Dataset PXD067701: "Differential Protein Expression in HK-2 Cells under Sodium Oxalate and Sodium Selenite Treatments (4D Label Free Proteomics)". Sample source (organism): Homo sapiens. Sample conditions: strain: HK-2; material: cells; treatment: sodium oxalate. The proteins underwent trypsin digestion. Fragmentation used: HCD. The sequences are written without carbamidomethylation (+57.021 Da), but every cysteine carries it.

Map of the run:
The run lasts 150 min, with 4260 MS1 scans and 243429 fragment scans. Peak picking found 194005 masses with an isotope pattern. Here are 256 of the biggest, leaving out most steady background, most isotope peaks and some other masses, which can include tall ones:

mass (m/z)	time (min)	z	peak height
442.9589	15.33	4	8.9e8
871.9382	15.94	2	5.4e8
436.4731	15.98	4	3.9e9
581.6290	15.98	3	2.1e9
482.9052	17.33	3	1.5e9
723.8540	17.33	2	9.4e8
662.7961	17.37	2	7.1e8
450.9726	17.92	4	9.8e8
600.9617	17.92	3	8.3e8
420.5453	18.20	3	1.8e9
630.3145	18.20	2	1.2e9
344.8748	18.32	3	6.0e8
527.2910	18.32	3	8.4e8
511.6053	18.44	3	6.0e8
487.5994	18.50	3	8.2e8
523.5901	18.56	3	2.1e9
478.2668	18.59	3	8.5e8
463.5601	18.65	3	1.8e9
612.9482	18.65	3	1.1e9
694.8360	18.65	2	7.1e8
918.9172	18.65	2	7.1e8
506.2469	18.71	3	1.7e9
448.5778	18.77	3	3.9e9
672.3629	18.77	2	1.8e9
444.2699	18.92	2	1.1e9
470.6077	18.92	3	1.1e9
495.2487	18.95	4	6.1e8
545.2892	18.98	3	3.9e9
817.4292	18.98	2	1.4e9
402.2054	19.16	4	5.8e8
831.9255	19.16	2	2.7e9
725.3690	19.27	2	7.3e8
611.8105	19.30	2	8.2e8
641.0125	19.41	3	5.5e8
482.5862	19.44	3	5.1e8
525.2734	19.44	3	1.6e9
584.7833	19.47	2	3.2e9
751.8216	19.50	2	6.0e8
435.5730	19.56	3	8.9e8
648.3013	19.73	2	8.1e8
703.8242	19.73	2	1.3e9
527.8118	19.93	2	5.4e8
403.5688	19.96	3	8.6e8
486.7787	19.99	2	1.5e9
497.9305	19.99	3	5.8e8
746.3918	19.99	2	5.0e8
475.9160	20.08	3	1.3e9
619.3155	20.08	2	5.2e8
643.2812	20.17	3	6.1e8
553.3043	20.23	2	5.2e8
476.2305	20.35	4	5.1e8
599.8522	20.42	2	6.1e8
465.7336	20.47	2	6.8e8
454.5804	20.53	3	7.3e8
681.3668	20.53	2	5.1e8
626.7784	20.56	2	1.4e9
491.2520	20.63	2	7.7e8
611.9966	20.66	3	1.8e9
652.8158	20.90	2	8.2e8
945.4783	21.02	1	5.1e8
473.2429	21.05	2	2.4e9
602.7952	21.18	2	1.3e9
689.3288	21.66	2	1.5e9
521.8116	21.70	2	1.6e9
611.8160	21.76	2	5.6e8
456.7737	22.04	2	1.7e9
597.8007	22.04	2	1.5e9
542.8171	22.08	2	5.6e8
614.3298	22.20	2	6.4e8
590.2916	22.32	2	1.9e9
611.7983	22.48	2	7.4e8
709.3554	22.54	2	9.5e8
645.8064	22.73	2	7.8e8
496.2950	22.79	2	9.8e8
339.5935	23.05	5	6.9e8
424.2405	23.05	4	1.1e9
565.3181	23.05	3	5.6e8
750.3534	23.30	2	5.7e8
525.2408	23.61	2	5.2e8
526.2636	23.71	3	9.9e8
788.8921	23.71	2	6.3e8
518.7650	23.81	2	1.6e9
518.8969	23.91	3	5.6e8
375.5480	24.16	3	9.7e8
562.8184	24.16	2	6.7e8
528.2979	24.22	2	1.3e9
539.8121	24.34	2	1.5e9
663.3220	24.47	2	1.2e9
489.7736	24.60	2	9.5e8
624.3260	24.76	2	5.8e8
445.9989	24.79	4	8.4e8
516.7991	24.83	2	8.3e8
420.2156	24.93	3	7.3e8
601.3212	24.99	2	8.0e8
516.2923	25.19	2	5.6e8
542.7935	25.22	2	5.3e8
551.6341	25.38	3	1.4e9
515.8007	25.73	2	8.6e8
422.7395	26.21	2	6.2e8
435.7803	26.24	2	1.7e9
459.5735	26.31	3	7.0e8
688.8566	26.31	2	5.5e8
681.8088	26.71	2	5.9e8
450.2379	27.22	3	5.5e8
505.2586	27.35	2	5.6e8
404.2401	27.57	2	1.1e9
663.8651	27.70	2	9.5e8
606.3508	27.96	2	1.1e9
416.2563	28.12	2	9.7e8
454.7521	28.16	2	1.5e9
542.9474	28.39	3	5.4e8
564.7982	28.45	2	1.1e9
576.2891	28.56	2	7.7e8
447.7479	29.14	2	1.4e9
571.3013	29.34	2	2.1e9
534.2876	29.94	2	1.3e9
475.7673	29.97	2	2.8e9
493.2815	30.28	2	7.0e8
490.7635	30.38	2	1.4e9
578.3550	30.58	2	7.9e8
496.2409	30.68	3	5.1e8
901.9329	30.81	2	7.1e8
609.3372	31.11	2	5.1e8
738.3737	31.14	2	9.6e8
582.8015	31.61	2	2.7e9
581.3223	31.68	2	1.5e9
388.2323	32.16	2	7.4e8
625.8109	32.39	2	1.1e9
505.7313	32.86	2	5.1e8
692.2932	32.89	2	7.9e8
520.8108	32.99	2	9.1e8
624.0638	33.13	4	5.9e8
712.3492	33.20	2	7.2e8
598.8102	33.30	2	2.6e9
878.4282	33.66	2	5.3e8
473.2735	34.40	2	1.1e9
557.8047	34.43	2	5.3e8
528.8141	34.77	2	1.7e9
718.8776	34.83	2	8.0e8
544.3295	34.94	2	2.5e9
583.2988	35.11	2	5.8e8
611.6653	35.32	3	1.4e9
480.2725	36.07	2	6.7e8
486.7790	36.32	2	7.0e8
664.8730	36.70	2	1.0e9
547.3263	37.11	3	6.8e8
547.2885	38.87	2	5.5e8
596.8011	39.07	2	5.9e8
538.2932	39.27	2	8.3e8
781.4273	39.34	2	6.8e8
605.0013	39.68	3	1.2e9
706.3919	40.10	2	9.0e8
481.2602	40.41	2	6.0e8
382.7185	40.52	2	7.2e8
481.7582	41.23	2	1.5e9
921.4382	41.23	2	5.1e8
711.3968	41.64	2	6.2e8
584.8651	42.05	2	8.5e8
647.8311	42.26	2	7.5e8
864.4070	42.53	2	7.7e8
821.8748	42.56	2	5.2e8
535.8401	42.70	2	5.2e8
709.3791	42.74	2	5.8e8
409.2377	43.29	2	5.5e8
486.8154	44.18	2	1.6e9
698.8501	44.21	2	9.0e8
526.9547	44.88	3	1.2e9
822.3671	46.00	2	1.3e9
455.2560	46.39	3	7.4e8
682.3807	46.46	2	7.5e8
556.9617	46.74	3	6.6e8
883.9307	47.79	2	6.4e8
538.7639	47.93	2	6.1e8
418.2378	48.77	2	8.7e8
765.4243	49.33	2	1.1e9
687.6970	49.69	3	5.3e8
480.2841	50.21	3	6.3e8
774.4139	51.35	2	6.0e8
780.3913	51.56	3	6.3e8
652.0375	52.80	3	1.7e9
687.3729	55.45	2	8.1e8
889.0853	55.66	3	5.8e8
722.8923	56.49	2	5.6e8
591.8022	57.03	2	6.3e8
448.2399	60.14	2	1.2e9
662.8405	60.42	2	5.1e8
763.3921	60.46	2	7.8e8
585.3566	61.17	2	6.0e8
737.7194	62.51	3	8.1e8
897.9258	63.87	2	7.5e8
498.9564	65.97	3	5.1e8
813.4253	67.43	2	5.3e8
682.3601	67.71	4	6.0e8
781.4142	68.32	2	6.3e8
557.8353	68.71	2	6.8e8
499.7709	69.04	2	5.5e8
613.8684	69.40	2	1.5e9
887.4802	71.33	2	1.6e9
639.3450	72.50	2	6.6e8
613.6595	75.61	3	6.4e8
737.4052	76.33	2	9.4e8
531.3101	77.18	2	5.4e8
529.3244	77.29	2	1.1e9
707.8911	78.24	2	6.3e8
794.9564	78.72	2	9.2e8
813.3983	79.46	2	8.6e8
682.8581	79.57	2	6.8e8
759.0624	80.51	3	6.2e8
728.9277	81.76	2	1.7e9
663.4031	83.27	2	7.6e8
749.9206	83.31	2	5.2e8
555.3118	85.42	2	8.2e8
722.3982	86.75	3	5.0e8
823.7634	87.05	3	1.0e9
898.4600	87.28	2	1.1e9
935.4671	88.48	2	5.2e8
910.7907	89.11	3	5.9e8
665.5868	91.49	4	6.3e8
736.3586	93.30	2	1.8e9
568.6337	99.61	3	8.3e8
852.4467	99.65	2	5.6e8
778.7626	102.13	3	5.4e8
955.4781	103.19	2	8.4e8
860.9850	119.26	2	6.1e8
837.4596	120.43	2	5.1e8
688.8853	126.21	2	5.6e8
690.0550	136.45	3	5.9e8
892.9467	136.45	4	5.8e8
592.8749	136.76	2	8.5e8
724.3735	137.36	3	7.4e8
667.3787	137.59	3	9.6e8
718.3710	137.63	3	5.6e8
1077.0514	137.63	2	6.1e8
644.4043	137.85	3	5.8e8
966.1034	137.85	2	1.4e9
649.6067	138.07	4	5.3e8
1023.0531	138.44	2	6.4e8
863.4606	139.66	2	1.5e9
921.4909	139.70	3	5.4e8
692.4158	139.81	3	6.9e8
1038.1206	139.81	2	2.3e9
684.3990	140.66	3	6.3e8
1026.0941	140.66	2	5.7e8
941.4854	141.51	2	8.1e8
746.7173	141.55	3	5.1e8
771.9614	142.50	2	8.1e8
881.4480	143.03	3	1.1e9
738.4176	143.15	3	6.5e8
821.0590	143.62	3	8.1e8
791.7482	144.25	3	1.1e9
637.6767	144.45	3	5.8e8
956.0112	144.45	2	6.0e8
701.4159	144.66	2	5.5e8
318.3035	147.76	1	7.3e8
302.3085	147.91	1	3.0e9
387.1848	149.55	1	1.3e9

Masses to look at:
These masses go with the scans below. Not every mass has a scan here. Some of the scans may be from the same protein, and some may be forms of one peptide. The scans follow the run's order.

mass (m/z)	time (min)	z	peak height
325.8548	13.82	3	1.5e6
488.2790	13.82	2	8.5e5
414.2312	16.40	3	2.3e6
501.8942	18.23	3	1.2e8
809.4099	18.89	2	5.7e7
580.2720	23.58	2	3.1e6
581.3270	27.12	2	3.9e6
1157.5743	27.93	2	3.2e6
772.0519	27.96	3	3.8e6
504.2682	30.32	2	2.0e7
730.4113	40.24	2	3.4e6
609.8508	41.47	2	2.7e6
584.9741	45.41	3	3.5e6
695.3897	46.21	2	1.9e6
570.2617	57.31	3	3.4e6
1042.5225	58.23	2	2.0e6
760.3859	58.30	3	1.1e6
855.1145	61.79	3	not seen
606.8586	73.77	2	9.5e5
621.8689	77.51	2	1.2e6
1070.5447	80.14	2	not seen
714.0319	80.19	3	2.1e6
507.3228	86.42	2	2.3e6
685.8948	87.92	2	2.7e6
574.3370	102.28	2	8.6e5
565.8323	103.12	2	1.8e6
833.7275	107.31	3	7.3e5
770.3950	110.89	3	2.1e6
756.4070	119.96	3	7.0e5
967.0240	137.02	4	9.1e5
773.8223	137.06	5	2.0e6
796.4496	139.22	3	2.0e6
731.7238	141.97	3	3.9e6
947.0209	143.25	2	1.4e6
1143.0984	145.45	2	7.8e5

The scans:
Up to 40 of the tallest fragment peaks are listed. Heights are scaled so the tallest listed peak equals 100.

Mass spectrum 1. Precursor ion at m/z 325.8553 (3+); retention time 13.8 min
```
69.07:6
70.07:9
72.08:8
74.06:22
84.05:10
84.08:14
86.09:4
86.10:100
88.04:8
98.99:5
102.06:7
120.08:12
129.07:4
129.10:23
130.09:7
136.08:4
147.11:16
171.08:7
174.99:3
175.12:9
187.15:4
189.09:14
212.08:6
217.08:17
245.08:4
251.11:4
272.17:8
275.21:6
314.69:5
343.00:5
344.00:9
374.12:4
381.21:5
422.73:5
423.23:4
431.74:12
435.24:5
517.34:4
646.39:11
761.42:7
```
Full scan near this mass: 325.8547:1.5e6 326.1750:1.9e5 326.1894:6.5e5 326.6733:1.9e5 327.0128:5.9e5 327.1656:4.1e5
Possible sequences:
  LTDEELKK, probability 0.95
Source protein: Ubiquitin carboxyl-terminal hydrolase 9X (USP9X, Q93008) (or a close relative)
Peaks accounted for: y1^2+ 74.06, immonium E-H2O 84.05, immonium K-NH3 84.08, immonium L/I 86.10, immonium D 88.04, immonium E 102.06, y1-H2O 129.10, y1-NH3 130.09, y1 147.11, a2 187.15, int. TD-CO 189.09, int. TD 217.08, int. DE 245.08, y2 275.21, y5-H2O^2+ 314.69, int. DEE 374.12, y6^2+ 381.21, y7-H2O^2+ 422.73, y7-NH3^2+ 423.23, y7^2+ 431.74, y4 517.34, y5 646.39, y6 761.42

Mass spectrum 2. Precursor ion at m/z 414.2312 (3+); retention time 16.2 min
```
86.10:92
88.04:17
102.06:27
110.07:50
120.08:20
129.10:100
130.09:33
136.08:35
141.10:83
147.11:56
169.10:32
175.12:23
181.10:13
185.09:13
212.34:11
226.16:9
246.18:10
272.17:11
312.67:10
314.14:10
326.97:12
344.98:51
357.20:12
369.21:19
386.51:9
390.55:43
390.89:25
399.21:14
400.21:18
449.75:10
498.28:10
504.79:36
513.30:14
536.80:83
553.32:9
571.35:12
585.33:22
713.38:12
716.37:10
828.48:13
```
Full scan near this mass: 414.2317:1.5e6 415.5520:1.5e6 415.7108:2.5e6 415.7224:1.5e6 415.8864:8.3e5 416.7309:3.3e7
Possible sequences:
  APPM(+15.99)EKPEVVK, probability 0.90
  APP(+15.99)MEKPEVVK, probability 0.10
The fragments leave the site open.
Source protein: Small ribosomal subunit protein uS19 (RPS15, P62841)
Peaks accounted for (top candidate): immonium E 102.06, y1-H2O 129.10, y1-NH3 130.09, a2 141.10, y1 147.11, b2 169.10, y2 246.18, y10^3+ 390.55, y9-CH4SO^2+ 504.79, y9^2+ 536.80, y10-CH4SO^2+ 553.32, y5 571.35, y10^2+ 585.33, y7 828.48

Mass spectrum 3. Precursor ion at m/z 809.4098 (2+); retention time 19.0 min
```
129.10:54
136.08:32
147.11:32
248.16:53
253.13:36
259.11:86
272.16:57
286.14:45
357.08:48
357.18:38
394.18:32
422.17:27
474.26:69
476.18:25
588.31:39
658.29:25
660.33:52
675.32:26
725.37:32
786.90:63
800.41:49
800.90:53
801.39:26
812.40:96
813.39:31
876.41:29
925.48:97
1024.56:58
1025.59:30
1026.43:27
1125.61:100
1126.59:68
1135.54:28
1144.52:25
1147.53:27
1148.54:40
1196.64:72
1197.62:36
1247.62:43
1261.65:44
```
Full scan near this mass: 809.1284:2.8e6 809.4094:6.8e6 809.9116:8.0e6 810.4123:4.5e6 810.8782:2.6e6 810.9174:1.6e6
Possible sequences:
  SGNYATVISHNPETK, probability 0.99
Source protein: Large ribosomal subunit protein uL2 (RPL8, P62917)
Peaks accounted for: y1-H2O 129.10, immonium Y 136.08, y1 147.11, y2 248.16, b3 259.11, int. ATV 272.16, b4 422.17, y4 474.26, b5-NH3 476.18, y5 588.31, b7-H2O 675.32, y6 725.37, precursor-NH3^2+ 800.90, y7 812.40, b9-NH3 876.41, y8 925.48, y9 1024.56, y10 1125.61, y11 1196.64

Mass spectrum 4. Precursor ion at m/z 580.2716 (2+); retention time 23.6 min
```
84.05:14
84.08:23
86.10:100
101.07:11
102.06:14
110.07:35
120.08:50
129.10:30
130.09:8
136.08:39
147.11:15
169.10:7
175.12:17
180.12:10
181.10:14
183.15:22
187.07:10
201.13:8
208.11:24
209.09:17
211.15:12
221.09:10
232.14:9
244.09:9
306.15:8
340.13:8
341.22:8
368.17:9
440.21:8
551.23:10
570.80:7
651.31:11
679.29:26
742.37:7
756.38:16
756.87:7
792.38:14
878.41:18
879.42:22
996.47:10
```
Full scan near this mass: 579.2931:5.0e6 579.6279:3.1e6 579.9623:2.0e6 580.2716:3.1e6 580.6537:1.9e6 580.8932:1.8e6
Possible sequences:
  YGFIQCSER, probability 0.99
Source protein: Cold shock domain-containing protein E1 (CSDE1, O75534)
Peaks accounted for: immonium E-H2O 84.05, immonium L/I 86.10, immonium Q 101.07, immonium E 102.06, immonium F 120.08, immonium Y 136.08, y1 175.12, b2 221.09, b3 368.17, y4 551.23, y5 679.29, y6 792.38, y8 996.47

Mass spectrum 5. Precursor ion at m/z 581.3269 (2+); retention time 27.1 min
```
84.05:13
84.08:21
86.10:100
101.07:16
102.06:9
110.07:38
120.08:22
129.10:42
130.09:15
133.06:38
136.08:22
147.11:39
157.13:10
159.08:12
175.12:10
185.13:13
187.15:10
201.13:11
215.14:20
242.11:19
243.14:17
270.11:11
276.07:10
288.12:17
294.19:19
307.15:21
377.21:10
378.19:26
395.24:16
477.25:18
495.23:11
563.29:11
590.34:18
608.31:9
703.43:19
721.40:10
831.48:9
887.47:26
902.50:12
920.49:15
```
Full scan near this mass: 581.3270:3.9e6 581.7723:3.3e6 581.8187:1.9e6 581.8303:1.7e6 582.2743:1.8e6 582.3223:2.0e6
Possible sequences:
  ASTAQLLVACK, probability 0.99
Source protein: Talin-1 (TLN1, Q9Y490) (or a close relative)
Peaks accounted for: immonium Q-NH3 84.05, immonium K-NH3 84.08, immonium L/I 86.10, immonium Q 101.07, y1-H2O 129.10, y1-NH3 130.09, y1 147.11, b2 159.08, b3-H2O 242.11, y2 307.15, y3 378.19, y4 477.25, y5 590.34, y6 703.43, y7 831.48

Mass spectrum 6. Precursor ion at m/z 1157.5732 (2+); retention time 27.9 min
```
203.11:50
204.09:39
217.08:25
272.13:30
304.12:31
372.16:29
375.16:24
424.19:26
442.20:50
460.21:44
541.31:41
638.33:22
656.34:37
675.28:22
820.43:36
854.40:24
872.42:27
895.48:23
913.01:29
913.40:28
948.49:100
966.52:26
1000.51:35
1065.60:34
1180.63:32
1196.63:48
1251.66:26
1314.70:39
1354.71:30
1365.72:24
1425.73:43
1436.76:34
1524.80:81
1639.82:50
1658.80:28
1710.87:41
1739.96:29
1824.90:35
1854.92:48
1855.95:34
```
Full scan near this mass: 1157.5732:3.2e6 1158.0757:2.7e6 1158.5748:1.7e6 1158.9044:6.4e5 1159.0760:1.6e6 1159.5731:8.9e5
Possible sequences:
  VGDSTPVSEKPVSAAVDANASESP, probability 0.99
Source protein: Golgi reassembly-stacking protein 2 (GORASP2, Q9H8Y8)
Peaks accounted for: y2 203.11, int. SE 217.08, b3 272.13, int. DST 304.12, int. DANA 372.16, b5-H2O 442.20, b5 460.21, b7-H2O 638.33, b7 656.34, b17^2+ 820.43, b9-H2O 854.40, b9 872.42, b20^2+ 948.49, b10 1000.51, b12 1196.63, b14 1354.71, b15 1425.73, b16 1524.80, b17 1639.82, y17 1658.80, b18 1710.87, b19 1824.90, y19 1854.92

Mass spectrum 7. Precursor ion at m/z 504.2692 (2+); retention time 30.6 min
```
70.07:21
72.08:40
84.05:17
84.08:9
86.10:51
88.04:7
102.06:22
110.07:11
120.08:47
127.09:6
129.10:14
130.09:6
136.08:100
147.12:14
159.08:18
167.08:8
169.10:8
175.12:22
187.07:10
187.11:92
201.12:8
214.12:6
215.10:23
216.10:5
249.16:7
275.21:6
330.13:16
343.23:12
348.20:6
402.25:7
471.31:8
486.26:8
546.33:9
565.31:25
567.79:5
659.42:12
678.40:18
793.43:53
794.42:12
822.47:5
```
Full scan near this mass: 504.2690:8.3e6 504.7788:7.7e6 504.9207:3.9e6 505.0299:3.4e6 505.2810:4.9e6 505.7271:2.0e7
Possible sequences:
  DVDLYQVR, probability 0.98
Source protein: 26S proteasome non-ATPase regulatory subunit 9 (PSMD9, O00233)
Peaks accounted for: immonium V 72.08, immonium Q-NH3 84.05, immonium L/I 86.10, a1 88.04, immonium Y 136.08, y1 175.12, a2 187.11, b2 215.10, b3 330.13, y3 402.25, y4 565.31, y5 678.40, y6 793.43

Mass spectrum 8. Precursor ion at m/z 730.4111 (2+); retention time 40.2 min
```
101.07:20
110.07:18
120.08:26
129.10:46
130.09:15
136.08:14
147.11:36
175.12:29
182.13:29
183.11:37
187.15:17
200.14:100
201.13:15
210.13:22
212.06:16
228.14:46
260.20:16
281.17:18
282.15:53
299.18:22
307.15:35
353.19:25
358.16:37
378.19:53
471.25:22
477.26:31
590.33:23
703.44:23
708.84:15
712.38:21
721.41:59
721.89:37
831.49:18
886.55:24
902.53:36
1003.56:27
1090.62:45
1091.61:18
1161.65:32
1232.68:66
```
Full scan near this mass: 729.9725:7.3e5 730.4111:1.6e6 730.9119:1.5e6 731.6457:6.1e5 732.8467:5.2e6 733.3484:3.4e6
Relative to scan 5, the neutral mass is about 298.17 Da heavier. Recurring here: that scan's y1, y2, y3, y4, y5, y6 and y7.
Possible sequences:
  QVAASTAQLLVACK, probability 0.99
Source protein: Talin-1 (TLN1, Q9Y490) (or a close relative)
Peaks accounted for: a1 101.07, y1-H2O 129.10, y1-NH3 130.09, y1 147.11, a2 200.14, b2-H2O 210.13, b2 228.14, b3-H2O 281.17, b3-NH3 282.15, b3 299.18, y2 307.15, b4-NH3 353.19, y3 378.19, y4 477.26, y5 590.33, y6 703.44, precursor-H2O^2+ 721.41, precursor-NH3^2+ 721.89, y7 831.49, y8 902.53, y9 1003.56, y10 1090.62, y11 1161.65, y12 1232.68

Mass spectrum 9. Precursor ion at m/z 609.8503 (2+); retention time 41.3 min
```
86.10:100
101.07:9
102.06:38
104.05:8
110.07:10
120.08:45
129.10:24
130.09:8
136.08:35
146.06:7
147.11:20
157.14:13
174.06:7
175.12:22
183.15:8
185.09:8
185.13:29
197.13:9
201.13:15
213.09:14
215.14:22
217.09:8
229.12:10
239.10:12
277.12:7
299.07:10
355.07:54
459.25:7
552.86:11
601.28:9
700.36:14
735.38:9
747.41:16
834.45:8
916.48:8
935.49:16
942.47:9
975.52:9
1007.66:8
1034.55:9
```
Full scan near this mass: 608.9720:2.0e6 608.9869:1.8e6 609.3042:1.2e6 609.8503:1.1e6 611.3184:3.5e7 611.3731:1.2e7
Possible sequences:
  IAVTVQEMVTK, probability 0.99
Source protein: Talin-1 (TLN1, Q9Y490)
Peaks accounted for: immonium L/I 86.10, immonium Q 101.07, immonium E 102.06, immonium M 104.05, y1-H2O 129.10, y1-NH3 130.09, y1 147.11, a2 157.14, b2 185.13, y8-H2O^2+ 459.25, y6 735.38, y7 834.45, y8 935.49, y9 1034.55

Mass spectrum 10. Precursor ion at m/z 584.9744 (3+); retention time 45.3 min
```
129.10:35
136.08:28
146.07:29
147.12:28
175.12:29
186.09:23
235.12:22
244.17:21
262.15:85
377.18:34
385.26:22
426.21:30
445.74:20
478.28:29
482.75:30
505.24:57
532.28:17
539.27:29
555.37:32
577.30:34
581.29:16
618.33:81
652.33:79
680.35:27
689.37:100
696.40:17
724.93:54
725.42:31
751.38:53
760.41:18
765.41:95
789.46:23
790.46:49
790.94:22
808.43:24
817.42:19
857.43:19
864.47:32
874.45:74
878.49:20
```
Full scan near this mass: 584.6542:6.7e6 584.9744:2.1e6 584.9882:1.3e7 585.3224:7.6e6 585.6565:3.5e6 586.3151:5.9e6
Possible sequences:
  HPPSYVAHLASDFGVR, probability 0.90
Source protein: Plasminogen activator inhibitor 1 (SERPINE1, P05121)
Peaks accounted for: immonium Y 136.08, y1 175.12, b2 235.12, y4 478.28, y6 680.35, y7 751.38, y15^2+ 808.43, y8 864.47

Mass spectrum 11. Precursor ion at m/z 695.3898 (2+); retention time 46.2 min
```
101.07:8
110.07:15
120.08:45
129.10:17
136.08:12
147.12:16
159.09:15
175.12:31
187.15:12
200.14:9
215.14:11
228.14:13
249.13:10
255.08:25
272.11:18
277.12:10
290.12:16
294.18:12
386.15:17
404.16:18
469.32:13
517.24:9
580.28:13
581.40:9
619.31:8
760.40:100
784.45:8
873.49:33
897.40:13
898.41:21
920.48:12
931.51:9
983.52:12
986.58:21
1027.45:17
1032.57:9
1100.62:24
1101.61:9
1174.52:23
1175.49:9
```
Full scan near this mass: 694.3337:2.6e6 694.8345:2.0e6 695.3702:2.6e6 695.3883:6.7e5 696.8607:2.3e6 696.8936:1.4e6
Possible sequences:
  FGQHLATEVIFK, probability 0.40
  KEQMRIQSLEK, probability 0.05
  anything else, probability 0.55
More than one sequence is compatible with the scan.
Source protein: Torsin-1B (TOR1B, O14657), if the peptide is right
Peaks accounted for (top candidate): immonium Q 101.07, immonium H 110.07, immonium F 120.08, y1-H2O 129.10, y1 147.12, y2 294.18

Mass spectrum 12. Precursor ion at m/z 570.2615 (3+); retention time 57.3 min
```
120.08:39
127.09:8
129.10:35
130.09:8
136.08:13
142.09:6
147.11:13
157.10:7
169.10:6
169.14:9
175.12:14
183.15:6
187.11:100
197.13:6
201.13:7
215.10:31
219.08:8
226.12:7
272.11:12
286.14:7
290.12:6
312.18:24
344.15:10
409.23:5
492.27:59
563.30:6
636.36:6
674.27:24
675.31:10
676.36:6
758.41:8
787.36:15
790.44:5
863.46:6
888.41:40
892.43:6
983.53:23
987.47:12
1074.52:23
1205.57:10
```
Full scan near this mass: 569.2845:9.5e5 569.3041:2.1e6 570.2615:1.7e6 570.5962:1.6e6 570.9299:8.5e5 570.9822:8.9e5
Possible sequences:
  DVASMMSVTLSCDHR, probability 0.99
Source protein: Dihydrolipoyllysine-residue acetyltransferase component of pyruvate dehydrogenase complex, mitochondrial (DLAT, P10515)
Peaks accounted for: y1 175.12, a2 187.11, int. VT 201.13, b2 215.10, int. SM 219.08, int. ASM-H2O 272.11, b3 286.14, int. ASM 290.12, y2 312.18, y5 674.27, y6 787.36, y7 888.41, y8 987.47, y9 1074.52, y10 1205.57

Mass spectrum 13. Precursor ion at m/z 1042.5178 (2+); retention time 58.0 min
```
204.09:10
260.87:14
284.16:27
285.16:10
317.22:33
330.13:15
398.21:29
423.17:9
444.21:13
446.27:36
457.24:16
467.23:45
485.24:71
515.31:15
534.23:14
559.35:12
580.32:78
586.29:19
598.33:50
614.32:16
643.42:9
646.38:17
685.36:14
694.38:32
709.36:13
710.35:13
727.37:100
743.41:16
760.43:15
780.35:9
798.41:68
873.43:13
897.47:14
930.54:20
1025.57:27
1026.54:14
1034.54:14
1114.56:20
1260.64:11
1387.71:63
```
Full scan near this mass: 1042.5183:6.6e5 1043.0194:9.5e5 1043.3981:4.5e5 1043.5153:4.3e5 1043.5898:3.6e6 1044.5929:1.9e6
Possible sequences:
  DDVFGYPQQFEDKPALSK, probability 0.90
Source protein: Ubiquitin carboxyl-terminal hydrolase 9X (USP9X, Q93008)
Peaks accounted for: b3 330.13, y5 515.31, b5 534.23, y6 643.42, y12-H2O^2+ 685.36, y12^2+ 694.38, y9 1034.54, y12 1387.71

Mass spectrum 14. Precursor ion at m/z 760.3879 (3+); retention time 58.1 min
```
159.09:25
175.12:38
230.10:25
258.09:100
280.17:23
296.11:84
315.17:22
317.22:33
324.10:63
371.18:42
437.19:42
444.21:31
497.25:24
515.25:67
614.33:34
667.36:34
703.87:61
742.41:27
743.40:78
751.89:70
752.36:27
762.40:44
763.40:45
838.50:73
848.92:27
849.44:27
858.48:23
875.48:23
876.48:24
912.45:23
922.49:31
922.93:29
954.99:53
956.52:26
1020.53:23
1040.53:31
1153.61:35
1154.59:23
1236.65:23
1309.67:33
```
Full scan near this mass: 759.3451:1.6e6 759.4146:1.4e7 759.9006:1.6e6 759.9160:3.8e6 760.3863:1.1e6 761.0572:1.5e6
Possible sequences:
  PCLPWNSATVLQQTYHAHR, probability 0.60
  anything else, probability 0.40
Source protein: Urokinase-type plasminogen activator (PLAU, P00749), if the peptide is right
Peaks accounted for: immonium W 159.09, y1 175.12, a2 230.10, b2 258.09, b3 371.18, y7 912.45, y16^2+ 954.99, y9 1153.61

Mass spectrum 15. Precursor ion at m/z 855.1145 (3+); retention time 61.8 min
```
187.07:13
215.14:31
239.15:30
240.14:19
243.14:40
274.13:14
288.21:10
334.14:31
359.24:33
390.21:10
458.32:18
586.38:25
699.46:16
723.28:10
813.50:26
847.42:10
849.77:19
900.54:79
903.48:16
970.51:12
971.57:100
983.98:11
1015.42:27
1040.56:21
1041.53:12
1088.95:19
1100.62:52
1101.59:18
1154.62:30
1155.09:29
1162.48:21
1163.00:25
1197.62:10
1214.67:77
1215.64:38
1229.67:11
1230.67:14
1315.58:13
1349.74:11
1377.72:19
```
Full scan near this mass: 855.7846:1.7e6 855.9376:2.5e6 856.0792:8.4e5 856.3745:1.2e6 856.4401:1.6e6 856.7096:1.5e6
Possible sequences:
  AAYIYIRGEFYN(+0.98)EASNLQVAIR isolated at M+1, probability 0.75
  AAYIYIRGEFYNEASNLQVAIR isolated at M+2, probability 0.15
Deamidation and a 13C precursor both add about 1 Da.
Source protein: NADH dehydrogenase [ubiquinone] flavoprotein 1, mitochondrial (NDUFV1, P49821)
Peaks accounted for (top candidate): y2 288.21, int. GEF 334.14, y3 359.24, y4 458.32, y5 586.38, y6 699.46, y7 813.50, y15-H2O^2+ 847.42, y8 900.54, y9 971.57, y10 1100.62, y11-H2O 1197.62, y11 1215.64

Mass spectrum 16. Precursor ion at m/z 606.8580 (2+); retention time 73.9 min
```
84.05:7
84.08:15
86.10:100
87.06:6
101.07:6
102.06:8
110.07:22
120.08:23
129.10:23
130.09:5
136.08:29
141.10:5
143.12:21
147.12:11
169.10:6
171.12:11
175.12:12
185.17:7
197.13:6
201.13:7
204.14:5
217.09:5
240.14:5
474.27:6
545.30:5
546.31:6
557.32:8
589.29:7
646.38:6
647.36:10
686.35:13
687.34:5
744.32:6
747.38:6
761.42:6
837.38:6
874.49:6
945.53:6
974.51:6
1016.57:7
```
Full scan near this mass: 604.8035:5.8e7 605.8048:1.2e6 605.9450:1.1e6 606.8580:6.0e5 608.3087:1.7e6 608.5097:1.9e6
Possible sequences:
  VPAALDLITSGR, probability 0.99
Source protein: Peroxisomal bifunctional enzyme (EHHADH, Q08426)
Peaks accounted for: immonium L/I 86.10, y1 175.12, b2 197.13, int. PAA 240.14, y11^2+ 557.32, y6 646.38, y7 761.42, y8 874.49, y9 945.53, y10 1016.57

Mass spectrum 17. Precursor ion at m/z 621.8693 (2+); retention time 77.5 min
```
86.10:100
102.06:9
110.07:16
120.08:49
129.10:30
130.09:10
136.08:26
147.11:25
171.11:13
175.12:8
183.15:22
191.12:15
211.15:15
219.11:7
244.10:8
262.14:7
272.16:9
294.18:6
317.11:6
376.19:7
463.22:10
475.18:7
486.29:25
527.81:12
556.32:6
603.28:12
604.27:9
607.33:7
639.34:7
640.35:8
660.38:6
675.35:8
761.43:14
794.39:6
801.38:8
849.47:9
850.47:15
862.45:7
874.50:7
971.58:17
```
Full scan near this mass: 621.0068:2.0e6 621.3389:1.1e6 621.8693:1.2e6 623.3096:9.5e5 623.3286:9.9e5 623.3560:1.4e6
Possible sequences:
  LGTPLCIIVEK, probability 0.99
Source protein: Dihydrolipoyllysine-residue acetyltransferase component of pyruvate dehydrogenase complex, mitochondrial (DLAT, P10515)
Peaks accounted for: immonium L/I 86.10, immonium E 102.06, y1-H2O 129.10, y1-NH3 130.09, y1 147.11, b2 171.11, int. PL-CO 183.15, int. PL 211.15, b3 272.16, y8^2+ 486.29, y9-H2O^2+ 527.81, y10-H2O^2+ 556.32, y6 761.43, y8 971.58

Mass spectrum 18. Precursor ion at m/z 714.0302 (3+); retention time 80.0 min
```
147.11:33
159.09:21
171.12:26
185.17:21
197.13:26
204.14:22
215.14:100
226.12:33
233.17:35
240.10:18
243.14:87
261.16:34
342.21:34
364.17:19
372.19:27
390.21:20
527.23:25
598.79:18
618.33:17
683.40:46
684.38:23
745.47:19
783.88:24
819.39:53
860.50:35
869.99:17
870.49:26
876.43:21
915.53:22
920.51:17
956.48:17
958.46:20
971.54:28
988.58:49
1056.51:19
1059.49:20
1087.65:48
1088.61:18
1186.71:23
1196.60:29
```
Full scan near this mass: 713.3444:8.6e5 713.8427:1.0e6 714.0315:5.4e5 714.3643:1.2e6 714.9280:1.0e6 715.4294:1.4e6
Possible sequences:
  ELFIAAEGIHTGQFVYCGK, probability 0.99
Source protein: Large ribosomal subunit protein uL2 (RPL8, P62917)
Peaks accounted for: y1 147.11, y2 204.14, a2 215.14, b2 243.14, y3 364.17, b3-H2O 372.19, b3 390.21, y4 527.23, y10^2+ 598.79, y14^2+ 783.88, y15^2+ 819.39, y8 958.46

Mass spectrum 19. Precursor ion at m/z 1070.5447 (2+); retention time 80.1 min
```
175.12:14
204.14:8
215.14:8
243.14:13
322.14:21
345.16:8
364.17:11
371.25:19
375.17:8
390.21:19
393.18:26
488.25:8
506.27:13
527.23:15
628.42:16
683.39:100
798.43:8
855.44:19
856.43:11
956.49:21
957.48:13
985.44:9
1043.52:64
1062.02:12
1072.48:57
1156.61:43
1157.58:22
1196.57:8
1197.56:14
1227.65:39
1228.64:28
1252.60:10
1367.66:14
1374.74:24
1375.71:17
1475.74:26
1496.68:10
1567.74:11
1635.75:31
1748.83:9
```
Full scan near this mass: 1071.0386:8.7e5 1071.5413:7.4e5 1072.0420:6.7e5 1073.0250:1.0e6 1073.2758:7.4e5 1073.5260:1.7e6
The same neutral mass as scan 18, at another charge and at about the same time. Shared peaks include scan 18's b2, b3, y2, y3 and y4.
Possible sequences:
  ELFIAAEGIHTGQFVYCGK, probability 0.70
  anything else, probability 0.30
Source protein: Large ribosomal subunit protein uL2 (RPL8, P62917), if the peptide is right
Peaks accounted for: y2 204.14, a2 215.14, b2 243.14, y3 364.17, b3 390.21, y4 527.23, b15-H2O^2+ 798.43, y10 1196.57

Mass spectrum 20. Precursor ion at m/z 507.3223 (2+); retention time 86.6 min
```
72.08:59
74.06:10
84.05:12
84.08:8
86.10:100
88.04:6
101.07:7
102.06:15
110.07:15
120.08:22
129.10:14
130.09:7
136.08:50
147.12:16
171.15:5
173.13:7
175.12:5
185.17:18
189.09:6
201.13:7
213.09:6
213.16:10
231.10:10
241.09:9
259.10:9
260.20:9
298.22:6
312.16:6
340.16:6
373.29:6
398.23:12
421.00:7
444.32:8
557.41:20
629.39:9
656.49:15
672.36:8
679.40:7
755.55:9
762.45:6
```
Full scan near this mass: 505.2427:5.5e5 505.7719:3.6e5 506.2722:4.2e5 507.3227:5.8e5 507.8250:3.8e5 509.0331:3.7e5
Possible sequences:
  EEVVLALLK, probability 0.99
Source protein: Annexin A1 (ANXA1, P04083)
Peaks accounted for: immonium V 72.08, immonium E-H2O 84.05, immonium K-NH3 84.08, immonium L/I 86.10, a1 102.06, y1-H2O 129.10, y1-NH3 130.09, y1 147.12, int. VL-CO 185.17, int. VL 213.16, a2 231.10, b2-H2O 241.09, b2 259.10, y2 260.20, int. LAL 298.22, b3-H2O 340.16, y3 373.29, y4 444.32, y5 557.41, y6 656.49, y7 755.55

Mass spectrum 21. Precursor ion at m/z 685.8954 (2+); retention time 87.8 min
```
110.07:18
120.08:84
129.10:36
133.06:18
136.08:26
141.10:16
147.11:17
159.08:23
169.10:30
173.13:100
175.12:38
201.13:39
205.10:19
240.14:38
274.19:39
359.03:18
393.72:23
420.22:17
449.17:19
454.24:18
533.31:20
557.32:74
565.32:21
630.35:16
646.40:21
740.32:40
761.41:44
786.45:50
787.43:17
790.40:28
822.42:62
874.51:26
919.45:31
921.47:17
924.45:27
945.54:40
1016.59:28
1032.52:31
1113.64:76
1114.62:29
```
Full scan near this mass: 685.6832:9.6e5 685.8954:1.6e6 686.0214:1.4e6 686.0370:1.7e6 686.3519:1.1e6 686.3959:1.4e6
Against scan 16, this peptide measures about 158.07 Da heavier. The peaks in common include that scan's y1, y7, y9, y10 and y11^2+.
Possible sequences:
  TGVPAALDLITSGR, probability 0.99
Source protein: Peroxisomal bifunctional enzyme (EHHADH, Q08426)
Peaks accounted for: b2 159.08, y1 175.12, b3-H2O 240.14, y4 420.22, y5 533.31, y11^2+ 557.32, y6 646.40, y7 761.41, y8 874.51, y9 945.54, y10 1016.59, y11 1113.64

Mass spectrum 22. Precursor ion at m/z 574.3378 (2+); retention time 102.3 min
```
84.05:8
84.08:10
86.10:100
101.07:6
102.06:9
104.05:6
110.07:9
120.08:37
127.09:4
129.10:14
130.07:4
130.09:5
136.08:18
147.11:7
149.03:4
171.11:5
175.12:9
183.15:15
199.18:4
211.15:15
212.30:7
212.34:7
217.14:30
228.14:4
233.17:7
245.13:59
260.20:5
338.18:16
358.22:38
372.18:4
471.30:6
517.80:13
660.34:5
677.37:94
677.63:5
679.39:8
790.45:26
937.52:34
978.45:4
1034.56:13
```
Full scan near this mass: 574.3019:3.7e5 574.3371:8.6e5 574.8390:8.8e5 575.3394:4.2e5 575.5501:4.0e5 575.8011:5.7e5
Possible sequences:
  IPFLPLEYR, probability 0.99
Source protein: Torsin-1B (TOR1B, O14657) (or a close relative)
Peaks accounted for: immonium E-H2O 84.05, immonium L/I 86.10, immonium E 102.06, immonium F 120.08, immonium Y 136.08, y1 175.12, a2 183.15, b2 211.15, int. PF-CO 217.14, int. PF 245.13, y2 338.18, b3 358.22, b4 471.30, y8^2+ 517.80, y5-NH3 660.34, y5 677.37, y6 790.45, y7 937.52, y8 1034.56

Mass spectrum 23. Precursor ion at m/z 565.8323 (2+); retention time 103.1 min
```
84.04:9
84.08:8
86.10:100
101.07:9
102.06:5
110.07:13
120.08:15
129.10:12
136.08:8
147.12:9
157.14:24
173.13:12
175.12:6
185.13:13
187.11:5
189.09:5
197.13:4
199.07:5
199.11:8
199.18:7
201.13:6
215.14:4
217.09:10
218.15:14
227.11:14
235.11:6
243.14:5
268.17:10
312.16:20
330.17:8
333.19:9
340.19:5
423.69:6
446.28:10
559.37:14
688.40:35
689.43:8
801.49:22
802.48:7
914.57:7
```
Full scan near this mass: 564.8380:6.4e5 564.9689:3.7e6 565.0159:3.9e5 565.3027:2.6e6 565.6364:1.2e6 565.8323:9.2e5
Possible sequences:
  DTLIEILASR, probability 0.99
Source protein: Annexin A1 (ANXA1, P04083)
Peaks accounted for: immonium E-H2O 84.04, immonium L/I 86.10, immonium E 102.06, int. LA-CO 157.14, y1 175.12, int. LA 185.13, a2 189.09, int. TL-H2O 197.13, b2-H2O 199.07, int. TL 215.14, b2 217.09, b3-H2O 312.16, b3 330.17, y3 333.19, y4 446.28, y5 559.37, y6 688.40, y7 801.49, y8 914.57

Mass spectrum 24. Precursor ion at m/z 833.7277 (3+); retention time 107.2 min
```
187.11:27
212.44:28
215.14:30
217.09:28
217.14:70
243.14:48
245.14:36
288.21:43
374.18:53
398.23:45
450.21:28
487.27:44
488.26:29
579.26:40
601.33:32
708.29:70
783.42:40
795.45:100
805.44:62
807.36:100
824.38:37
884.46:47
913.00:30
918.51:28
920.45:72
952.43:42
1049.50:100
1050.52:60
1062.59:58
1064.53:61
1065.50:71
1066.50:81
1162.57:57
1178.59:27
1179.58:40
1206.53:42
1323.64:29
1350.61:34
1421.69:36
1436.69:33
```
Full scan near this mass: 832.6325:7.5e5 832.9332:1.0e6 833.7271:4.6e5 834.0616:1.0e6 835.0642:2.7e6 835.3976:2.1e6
Possible sequences:
  SVDPTQTEYQGMIEIVEEGDMK, probability 0.90
Source protein: Cold shock domain-containing protein E1 (CSDE1, O75534)
Peaks accounted for: b2 187.11, int. MIE 374.18, y4 450.21, y5 579.26, y6 708.29, y7 807.36, y8 920.45, y9 1049.50, y10 1162.57, b11 1206.53, y12 1350.61

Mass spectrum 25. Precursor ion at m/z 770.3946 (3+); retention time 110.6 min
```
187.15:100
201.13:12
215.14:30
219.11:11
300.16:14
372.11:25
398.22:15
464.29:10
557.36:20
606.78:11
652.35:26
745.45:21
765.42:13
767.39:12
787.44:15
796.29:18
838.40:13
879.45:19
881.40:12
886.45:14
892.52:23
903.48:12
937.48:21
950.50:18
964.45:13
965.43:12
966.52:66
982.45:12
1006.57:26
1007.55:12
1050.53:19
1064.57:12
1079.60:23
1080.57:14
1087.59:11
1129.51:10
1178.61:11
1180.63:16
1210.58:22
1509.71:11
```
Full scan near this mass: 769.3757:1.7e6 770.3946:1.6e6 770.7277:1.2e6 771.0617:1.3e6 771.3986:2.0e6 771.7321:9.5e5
Possible sequences:
  QPHEFQGGTFTISNLGMFGIK, probability 0.90
Source protein: Dihydrolipoyllysine-residue acetyltransferase component of pyruvate dehydrogenase complex, mitochondrial (DLAT, P10515)
Peaks accounted for: y4 464.29, b11-H2O^2+ 606.78, y6 652.35, y7 765.42, b8 881.40, b9-NH3 965.43, y9 966.52, b9 982.45, y10 1079.60, b10 1129.51, y11 1180.63

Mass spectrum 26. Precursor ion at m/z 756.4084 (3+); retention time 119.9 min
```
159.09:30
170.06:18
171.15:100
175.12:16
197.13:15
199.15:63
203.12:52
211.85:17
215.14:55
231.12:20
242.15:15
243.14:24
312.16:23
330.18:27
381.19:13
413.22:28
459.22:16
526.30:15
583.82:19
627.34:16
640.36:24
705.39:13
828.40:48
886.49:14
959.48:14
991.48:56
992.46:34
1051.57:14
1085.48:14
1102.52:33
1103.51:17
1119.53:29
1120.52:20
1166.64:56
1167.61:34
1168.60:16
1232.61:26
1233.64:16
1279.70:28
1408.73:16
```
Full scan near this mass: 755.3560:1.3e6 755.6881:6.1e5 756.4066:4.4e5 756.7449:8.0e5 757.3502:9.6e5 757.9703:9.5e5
Possible sequences:
  ELSSIDTLEIN(+0.98)GDIHLLEVR, probability 0.80
  anything else, probability 0.20
Source protein: Galectin-8 (LGALS8, O00214), if the peptide is right
Peaks accounted for: y1 175.12, a2 215.14, b2 243.14, b3-H2O 312.16, y9^2+ 526.30, y10^2+ 583.82, y11^2+ 640.36, y9 1051.57, y10 1166.64, y11 1279.70, y12 1408.73

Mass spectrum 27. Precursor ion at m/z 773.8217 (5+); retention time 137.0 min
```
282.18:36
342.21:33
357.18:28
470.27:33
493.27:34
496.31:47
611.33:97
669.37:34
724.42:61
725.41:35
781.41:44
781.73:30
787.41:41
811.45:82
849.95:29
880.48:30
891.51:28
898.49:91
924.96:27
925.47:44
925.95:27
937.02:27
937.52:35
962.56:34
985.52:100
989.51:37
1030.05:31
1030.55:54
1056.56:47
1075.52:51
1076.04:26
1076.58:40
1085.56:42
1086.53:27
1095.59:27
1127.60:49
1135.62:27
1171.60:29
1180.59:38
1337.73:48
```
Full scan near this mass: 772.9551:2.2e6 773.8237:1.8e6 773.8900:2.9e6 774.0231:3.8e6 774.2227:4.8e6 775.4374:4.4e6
Possible sequences:
  LDLQWSLEGHQLGVVSVDISHTLPIAASSSLDAHIR, probability 0.90
Source protein: Superkiller complex protein 8 (SKIC8, Q9GZS3)
Peaks accounted for: int. PIA 282.18, b3 342.21, int. DLQ 357.18, b4 470.27, y9^2+ 493.27, y4 496.31, y5 611.33, y13^2+ 669.37, y6 724.42, y7 811.45, y8-H2O 880.48, y8 898.49, y9 985.52, y10 1056.56, y21^2+ 1095.59, y11 1127.60, y13 1337.73

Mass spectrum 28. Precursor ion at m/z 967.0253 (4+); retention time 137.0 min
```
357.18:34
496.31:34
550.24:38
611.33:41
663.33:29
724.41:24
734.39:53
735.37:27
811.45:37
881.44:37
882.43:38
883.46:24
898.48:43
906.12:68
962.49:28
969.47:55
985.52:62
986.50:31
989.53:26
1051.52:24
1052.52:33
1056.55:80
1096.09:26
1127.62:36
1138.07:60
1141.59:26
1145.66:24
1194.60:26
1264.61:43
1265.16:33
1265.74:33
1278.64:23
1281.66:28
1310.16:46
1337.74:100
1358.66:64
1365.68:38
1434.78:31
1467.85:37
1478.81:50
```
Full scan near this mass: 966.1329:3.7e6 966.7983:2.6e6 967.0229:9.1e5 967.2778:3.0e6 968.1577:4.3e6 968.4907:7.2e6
Same neutral mass as scan 27, at another charge and at about the same time. The peaks in common include that scan's y4, y5, y6, y7, y8, y9, y10 and y13.
Possible sequences:
  LDLQWSLEGHQLGVVSVDISHTLPIAASSSLDAHIR, probability 0.60
  anything else, probability 0.40
Source protein: Superkiller complex protein 8 (SKIC8, Q9GZS3), if the peptide is right
Peaks accounted for: int. DLQ 357.18, y4 496.31, y5 611.33, y6 724.41, y7 811.45, y8-NH3 881.44, y8 898.48, y9 985.52, y10 1056.55, y13 1337.74

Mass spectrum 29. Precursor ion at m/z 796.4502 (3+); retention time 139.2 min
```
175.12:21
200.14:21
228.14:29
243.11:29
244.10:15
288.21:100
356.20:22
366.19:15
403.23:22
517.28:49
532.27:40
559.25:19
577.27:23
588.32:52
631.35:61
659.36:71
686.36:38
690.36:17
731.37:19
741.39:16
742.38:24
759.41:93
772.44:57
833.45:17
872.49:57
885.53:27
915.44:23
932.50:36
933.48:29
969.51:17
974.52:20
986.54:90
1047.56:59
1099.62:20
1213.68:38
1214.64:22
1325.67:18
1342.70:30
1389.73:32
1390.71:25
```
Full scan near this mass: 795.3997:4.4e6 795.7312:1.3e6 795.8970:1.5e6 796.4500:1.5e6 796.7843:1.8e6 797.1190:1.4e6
Possible sequences:
  FPLYALQVDPSTGLLIAAGGGGAAK, probability 0.90
Source protein: Guanine nucleotide-exchange factor SEC12 (PREB, Q9HCU5)
Peaks accounted for: y2-H2O 200.14, y5 403.23, y7 517.28, y8 588.32, y9 659.36, y10 772.44, y19-NH3^2+ 833.45, y11 885.53, b9 1047.56, b11-NH3 1214.64, b13 1389.73

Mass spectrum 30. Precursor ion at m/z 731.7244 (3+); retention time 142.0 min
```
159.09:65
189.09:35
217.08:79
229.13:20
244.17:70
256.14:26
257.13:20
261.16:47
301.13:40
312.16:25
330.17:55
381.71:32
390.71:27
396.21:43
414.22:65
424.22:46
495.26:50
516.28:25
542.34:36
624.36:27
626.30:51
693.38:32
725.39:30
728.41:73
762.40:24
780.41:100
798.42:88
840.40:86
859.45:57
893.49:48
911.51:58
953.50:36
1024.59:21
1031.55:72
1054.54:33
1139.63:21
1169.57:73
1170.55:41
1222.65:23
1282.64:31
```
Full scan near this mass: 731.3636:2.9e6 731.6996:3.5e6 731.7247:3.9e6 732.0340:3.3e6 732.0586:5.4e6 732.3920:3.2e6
Possible sequences:
  HYLPLSSILDTLDVMAYNK, probability 0.99
Source protein: Beta-hexosaminidase subunit alpha (HEXA, P06865)
Peaks accounted for: int. DT-CO 189.09, int. DT 217.08, b4^2+ 256.14, y2 261.16, b2 301.13, int. LDT-H2O 312.16, int. LDT 330.17, b7-H2O^2+ 390.71, b3-H2O 396.21, b3 414.22, y3 424.22, y4 495.26, b5 624.36, y5 626.30, b6-H2O 693.38, b7-H2O 780.41, b7 798.42, y7 840.40, b8-H2O 893.49, b8 911.51, y8 953.50, b9 1024.59, y9 1054.54, b10 1139.63, y10 1169.57, b11-H2O 1222.65, y11 1282.64

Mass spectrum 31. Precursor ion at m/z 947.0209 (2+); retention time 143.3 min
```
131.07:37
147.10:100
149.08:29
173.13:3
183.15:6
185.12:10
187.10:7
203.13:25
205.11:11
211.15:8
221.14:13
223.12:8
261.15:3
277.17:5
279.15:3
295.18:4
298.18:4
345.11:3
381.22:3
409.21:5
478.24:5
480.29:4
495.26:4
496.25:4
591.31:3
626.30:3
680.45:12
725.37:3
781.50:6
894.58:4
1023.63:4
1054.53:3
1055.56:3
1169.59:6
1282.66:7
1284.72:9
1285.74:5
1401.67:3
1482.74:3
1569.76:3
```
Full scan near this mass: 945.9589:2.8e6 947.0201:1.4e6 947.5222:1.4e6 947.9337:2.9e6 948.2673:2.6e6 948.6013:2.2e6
Relative to scan 30, the neutral mass is about 300.12 Da lighter. Shared peaks include scan 30's y2, y4, y5, y9 and y11.
Possible sequences:
  LPLSSILDTLDVMAYNK, probability 0.90
Source protein: Beta-hexosaminidase subunit alpha (HEXA, P06865)
Peaks accounted for: a2 183.15, b2 211.15, y2 261.15, y4-NH3 478.24, b5-H2O 480.29, y4 495.26, y5 626.30, y6 725.37, y9 1054.53, y11 1282.66, y13 1482.74, y14 1569.76

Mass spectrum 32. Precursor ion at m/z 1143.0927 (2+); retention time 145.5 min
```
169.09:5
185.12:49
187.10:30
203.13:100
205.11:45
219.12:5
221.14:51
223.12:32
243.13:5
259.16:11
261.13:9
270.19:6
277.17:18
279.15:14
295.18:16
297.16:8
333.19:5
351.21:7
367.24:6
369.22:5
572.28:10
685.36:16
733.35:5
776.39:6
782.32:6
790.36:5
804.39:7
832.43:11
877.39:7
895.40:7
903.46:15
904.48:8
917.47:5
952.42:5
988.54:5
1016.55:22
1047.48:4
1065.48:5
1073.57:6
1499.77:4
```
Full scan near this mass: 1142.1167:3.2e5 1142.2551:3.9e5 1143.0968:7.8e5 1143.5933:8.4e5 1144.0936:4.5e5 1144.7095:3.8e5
Possible sequences:
  VDKNDIFAIGSLMDDYLGLVS, probability 0.90
Source protein: DNA-directed RNA polymerase II subunit RPB7 (POLR2G, P62487)
Peaks accounted for: b6 685.36, b7 832.43, b8 903.46, b9 1016.55, b10 1073.57

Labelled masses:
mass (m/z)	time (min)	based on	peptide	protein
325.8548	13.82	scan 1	LTDEELKK	USP9X (or a close relative)
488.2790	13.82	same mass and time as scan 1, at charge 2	LTDEELKK	USP9X (or a close relative)
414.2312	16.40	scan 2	APPM(+15.99)EKPEVVK (site uncertain)	RPS15
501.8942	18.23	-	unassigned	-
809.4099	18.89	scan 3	SGNYATVISHNPETK	RPL8
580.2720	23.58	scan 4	YGFIQCSER	CSDE1
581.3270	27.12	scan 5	ASTAQLLVACK	TLN1 (or a close relative)
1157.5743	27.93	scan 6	VGDSTPVSEKPVSAAVDANASESP	GORASP2
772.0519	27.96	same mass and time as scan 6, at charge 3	VGDSTPVSEKPVSAAVDANASESP	GORASP2
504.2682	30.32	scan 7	DVDLYQVR	PSMD9
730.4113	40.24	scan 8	QVAASTAQLLVACK	TLN1 (or a close relative)
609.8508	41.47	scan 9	IAVTVQEMVTK	TLN1
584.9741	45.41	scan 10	HPPSYVAHLASDFGVR	SERPINE1
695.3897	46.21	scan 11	FGQHLATEVIFK (only a guess)	TOR1B, if the peptide is right
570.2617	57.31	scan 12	DVASMMSVTLSCDHR	DLAT
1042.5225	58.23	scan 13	DDVFGYPQQFEDKPALSK	USP9X
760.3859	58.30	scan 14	PCLPWNSATVLQQTYHAHR (uncertain)	PLAU, if the peptide is right
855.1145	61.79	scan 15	AAYIYIRGEFYN(+0.98)EASNLQVAIR isolated at M+1 (uncertain)	NDUFV1
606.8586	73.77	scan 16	VPAALDLITSGR	EHHADH
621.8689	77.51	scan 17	LGTPLCIIVEK	DLAT
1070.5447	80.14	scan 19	ELFIAAEGIHTGQFVYCGK (uncertain)	RPL8, if the peptide is right
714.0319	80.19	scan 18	ELFIAAEGIHTGQFVYCGK	RPL8
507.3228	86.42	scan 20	EEVVLALLK	ANXA1
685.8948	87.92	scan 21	TGVPAALDLITSGR	EHHADH
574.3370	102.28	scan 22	IPFLPLEYR	TOR1B (or a close relative)
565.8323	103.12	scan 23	DTLIEILASR	ANXA1
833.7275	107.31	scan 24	SVDPTQTEYQGMIEIVEEGDMK	CSDE1
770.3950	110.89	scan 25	QPHEFQGGTFTISNLGMFGIK	DLAT
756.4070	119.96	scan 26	ELSSIDTLEIN(+0.98)GDIHLLEVR (uncertain)	LGALS8, if the peptide is right
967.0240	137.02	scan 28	LDLQWSLEGHQLGVVSVDISHTLPIAASSSLDAHIR (uncertain)	SKIC8, if the peptide is right
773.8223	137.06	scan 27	LDLQWSLEGHQLGVVSVDISHTLPIAASSSLDAHIR	SKIC8
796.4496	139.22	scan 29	FPLYALQVDPSTGLLIAAGGGGAAK	PREB
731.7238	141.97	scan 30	HYLPLSSILDTLDVMAYNK	HEXA
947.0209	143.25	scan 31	LPLSSILDTLDVMAYNK	HEXA
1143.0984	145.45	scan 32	VDKNDIFAIGSLMDDYLGLVS	POLR2G

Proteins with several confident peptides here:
- Scans 1 and 13: 2 peptides of Ubiquitin carboxyl-terminal hydrolase 9X (USP9X, Q93008). These scans cover residues 289-296 and 1615-1632 of its 2554 residues. 1 of the peptides could also come from a close relative.
- Scans 3 and 18: 2 peptides of Large ribosomal subunit protein uL2 (RPL8, P62917). These scans cover residues 74-92 and 130-144 of its 257 residues. Scan 19 may belong here too.
- Scans 4 and 24: 2 peptides of Cold shock domain-containing protein E1 (CSDE1, O75534). These scans cover residues 37-45 and 607-628 of its 798 residues.
- Scans 5, 8 and 9: 3 peptides of Talin-1 (TLN1, Q9Y490). These scans cover residues 1864-1874 and 2430-2443 of its 2541 residues. 2 of the peptides could also come from a close relative.
- Scans 12, 17 and 25: 3 peptides of Dihydrolipoyllysine-residue acetyltransferase component of pyruvate dehydrogenase complex, mitochondrial (DLAT, P10515). These scans cover residues 286-296, 554-574 and 607-621 of its 647 residues.
- Scans 16 and 21: 2 peptides of Peroxisomal bifunctional enzyme (EHHADH, Q08426). These scans cover residues 143-156 of its 723 residues.
- Scans 20 and 23: 2 peptides of Annexin A1 (ANXA1, P04083). These scans cover residues 105-113 and 135-144 of its 346 residues.
- Scans 30 and 31: 2 peptides of Beta-hexosaminidase subunit alpha (HEXA, P06865). These scans cover residues 179-197 of its 529 residues.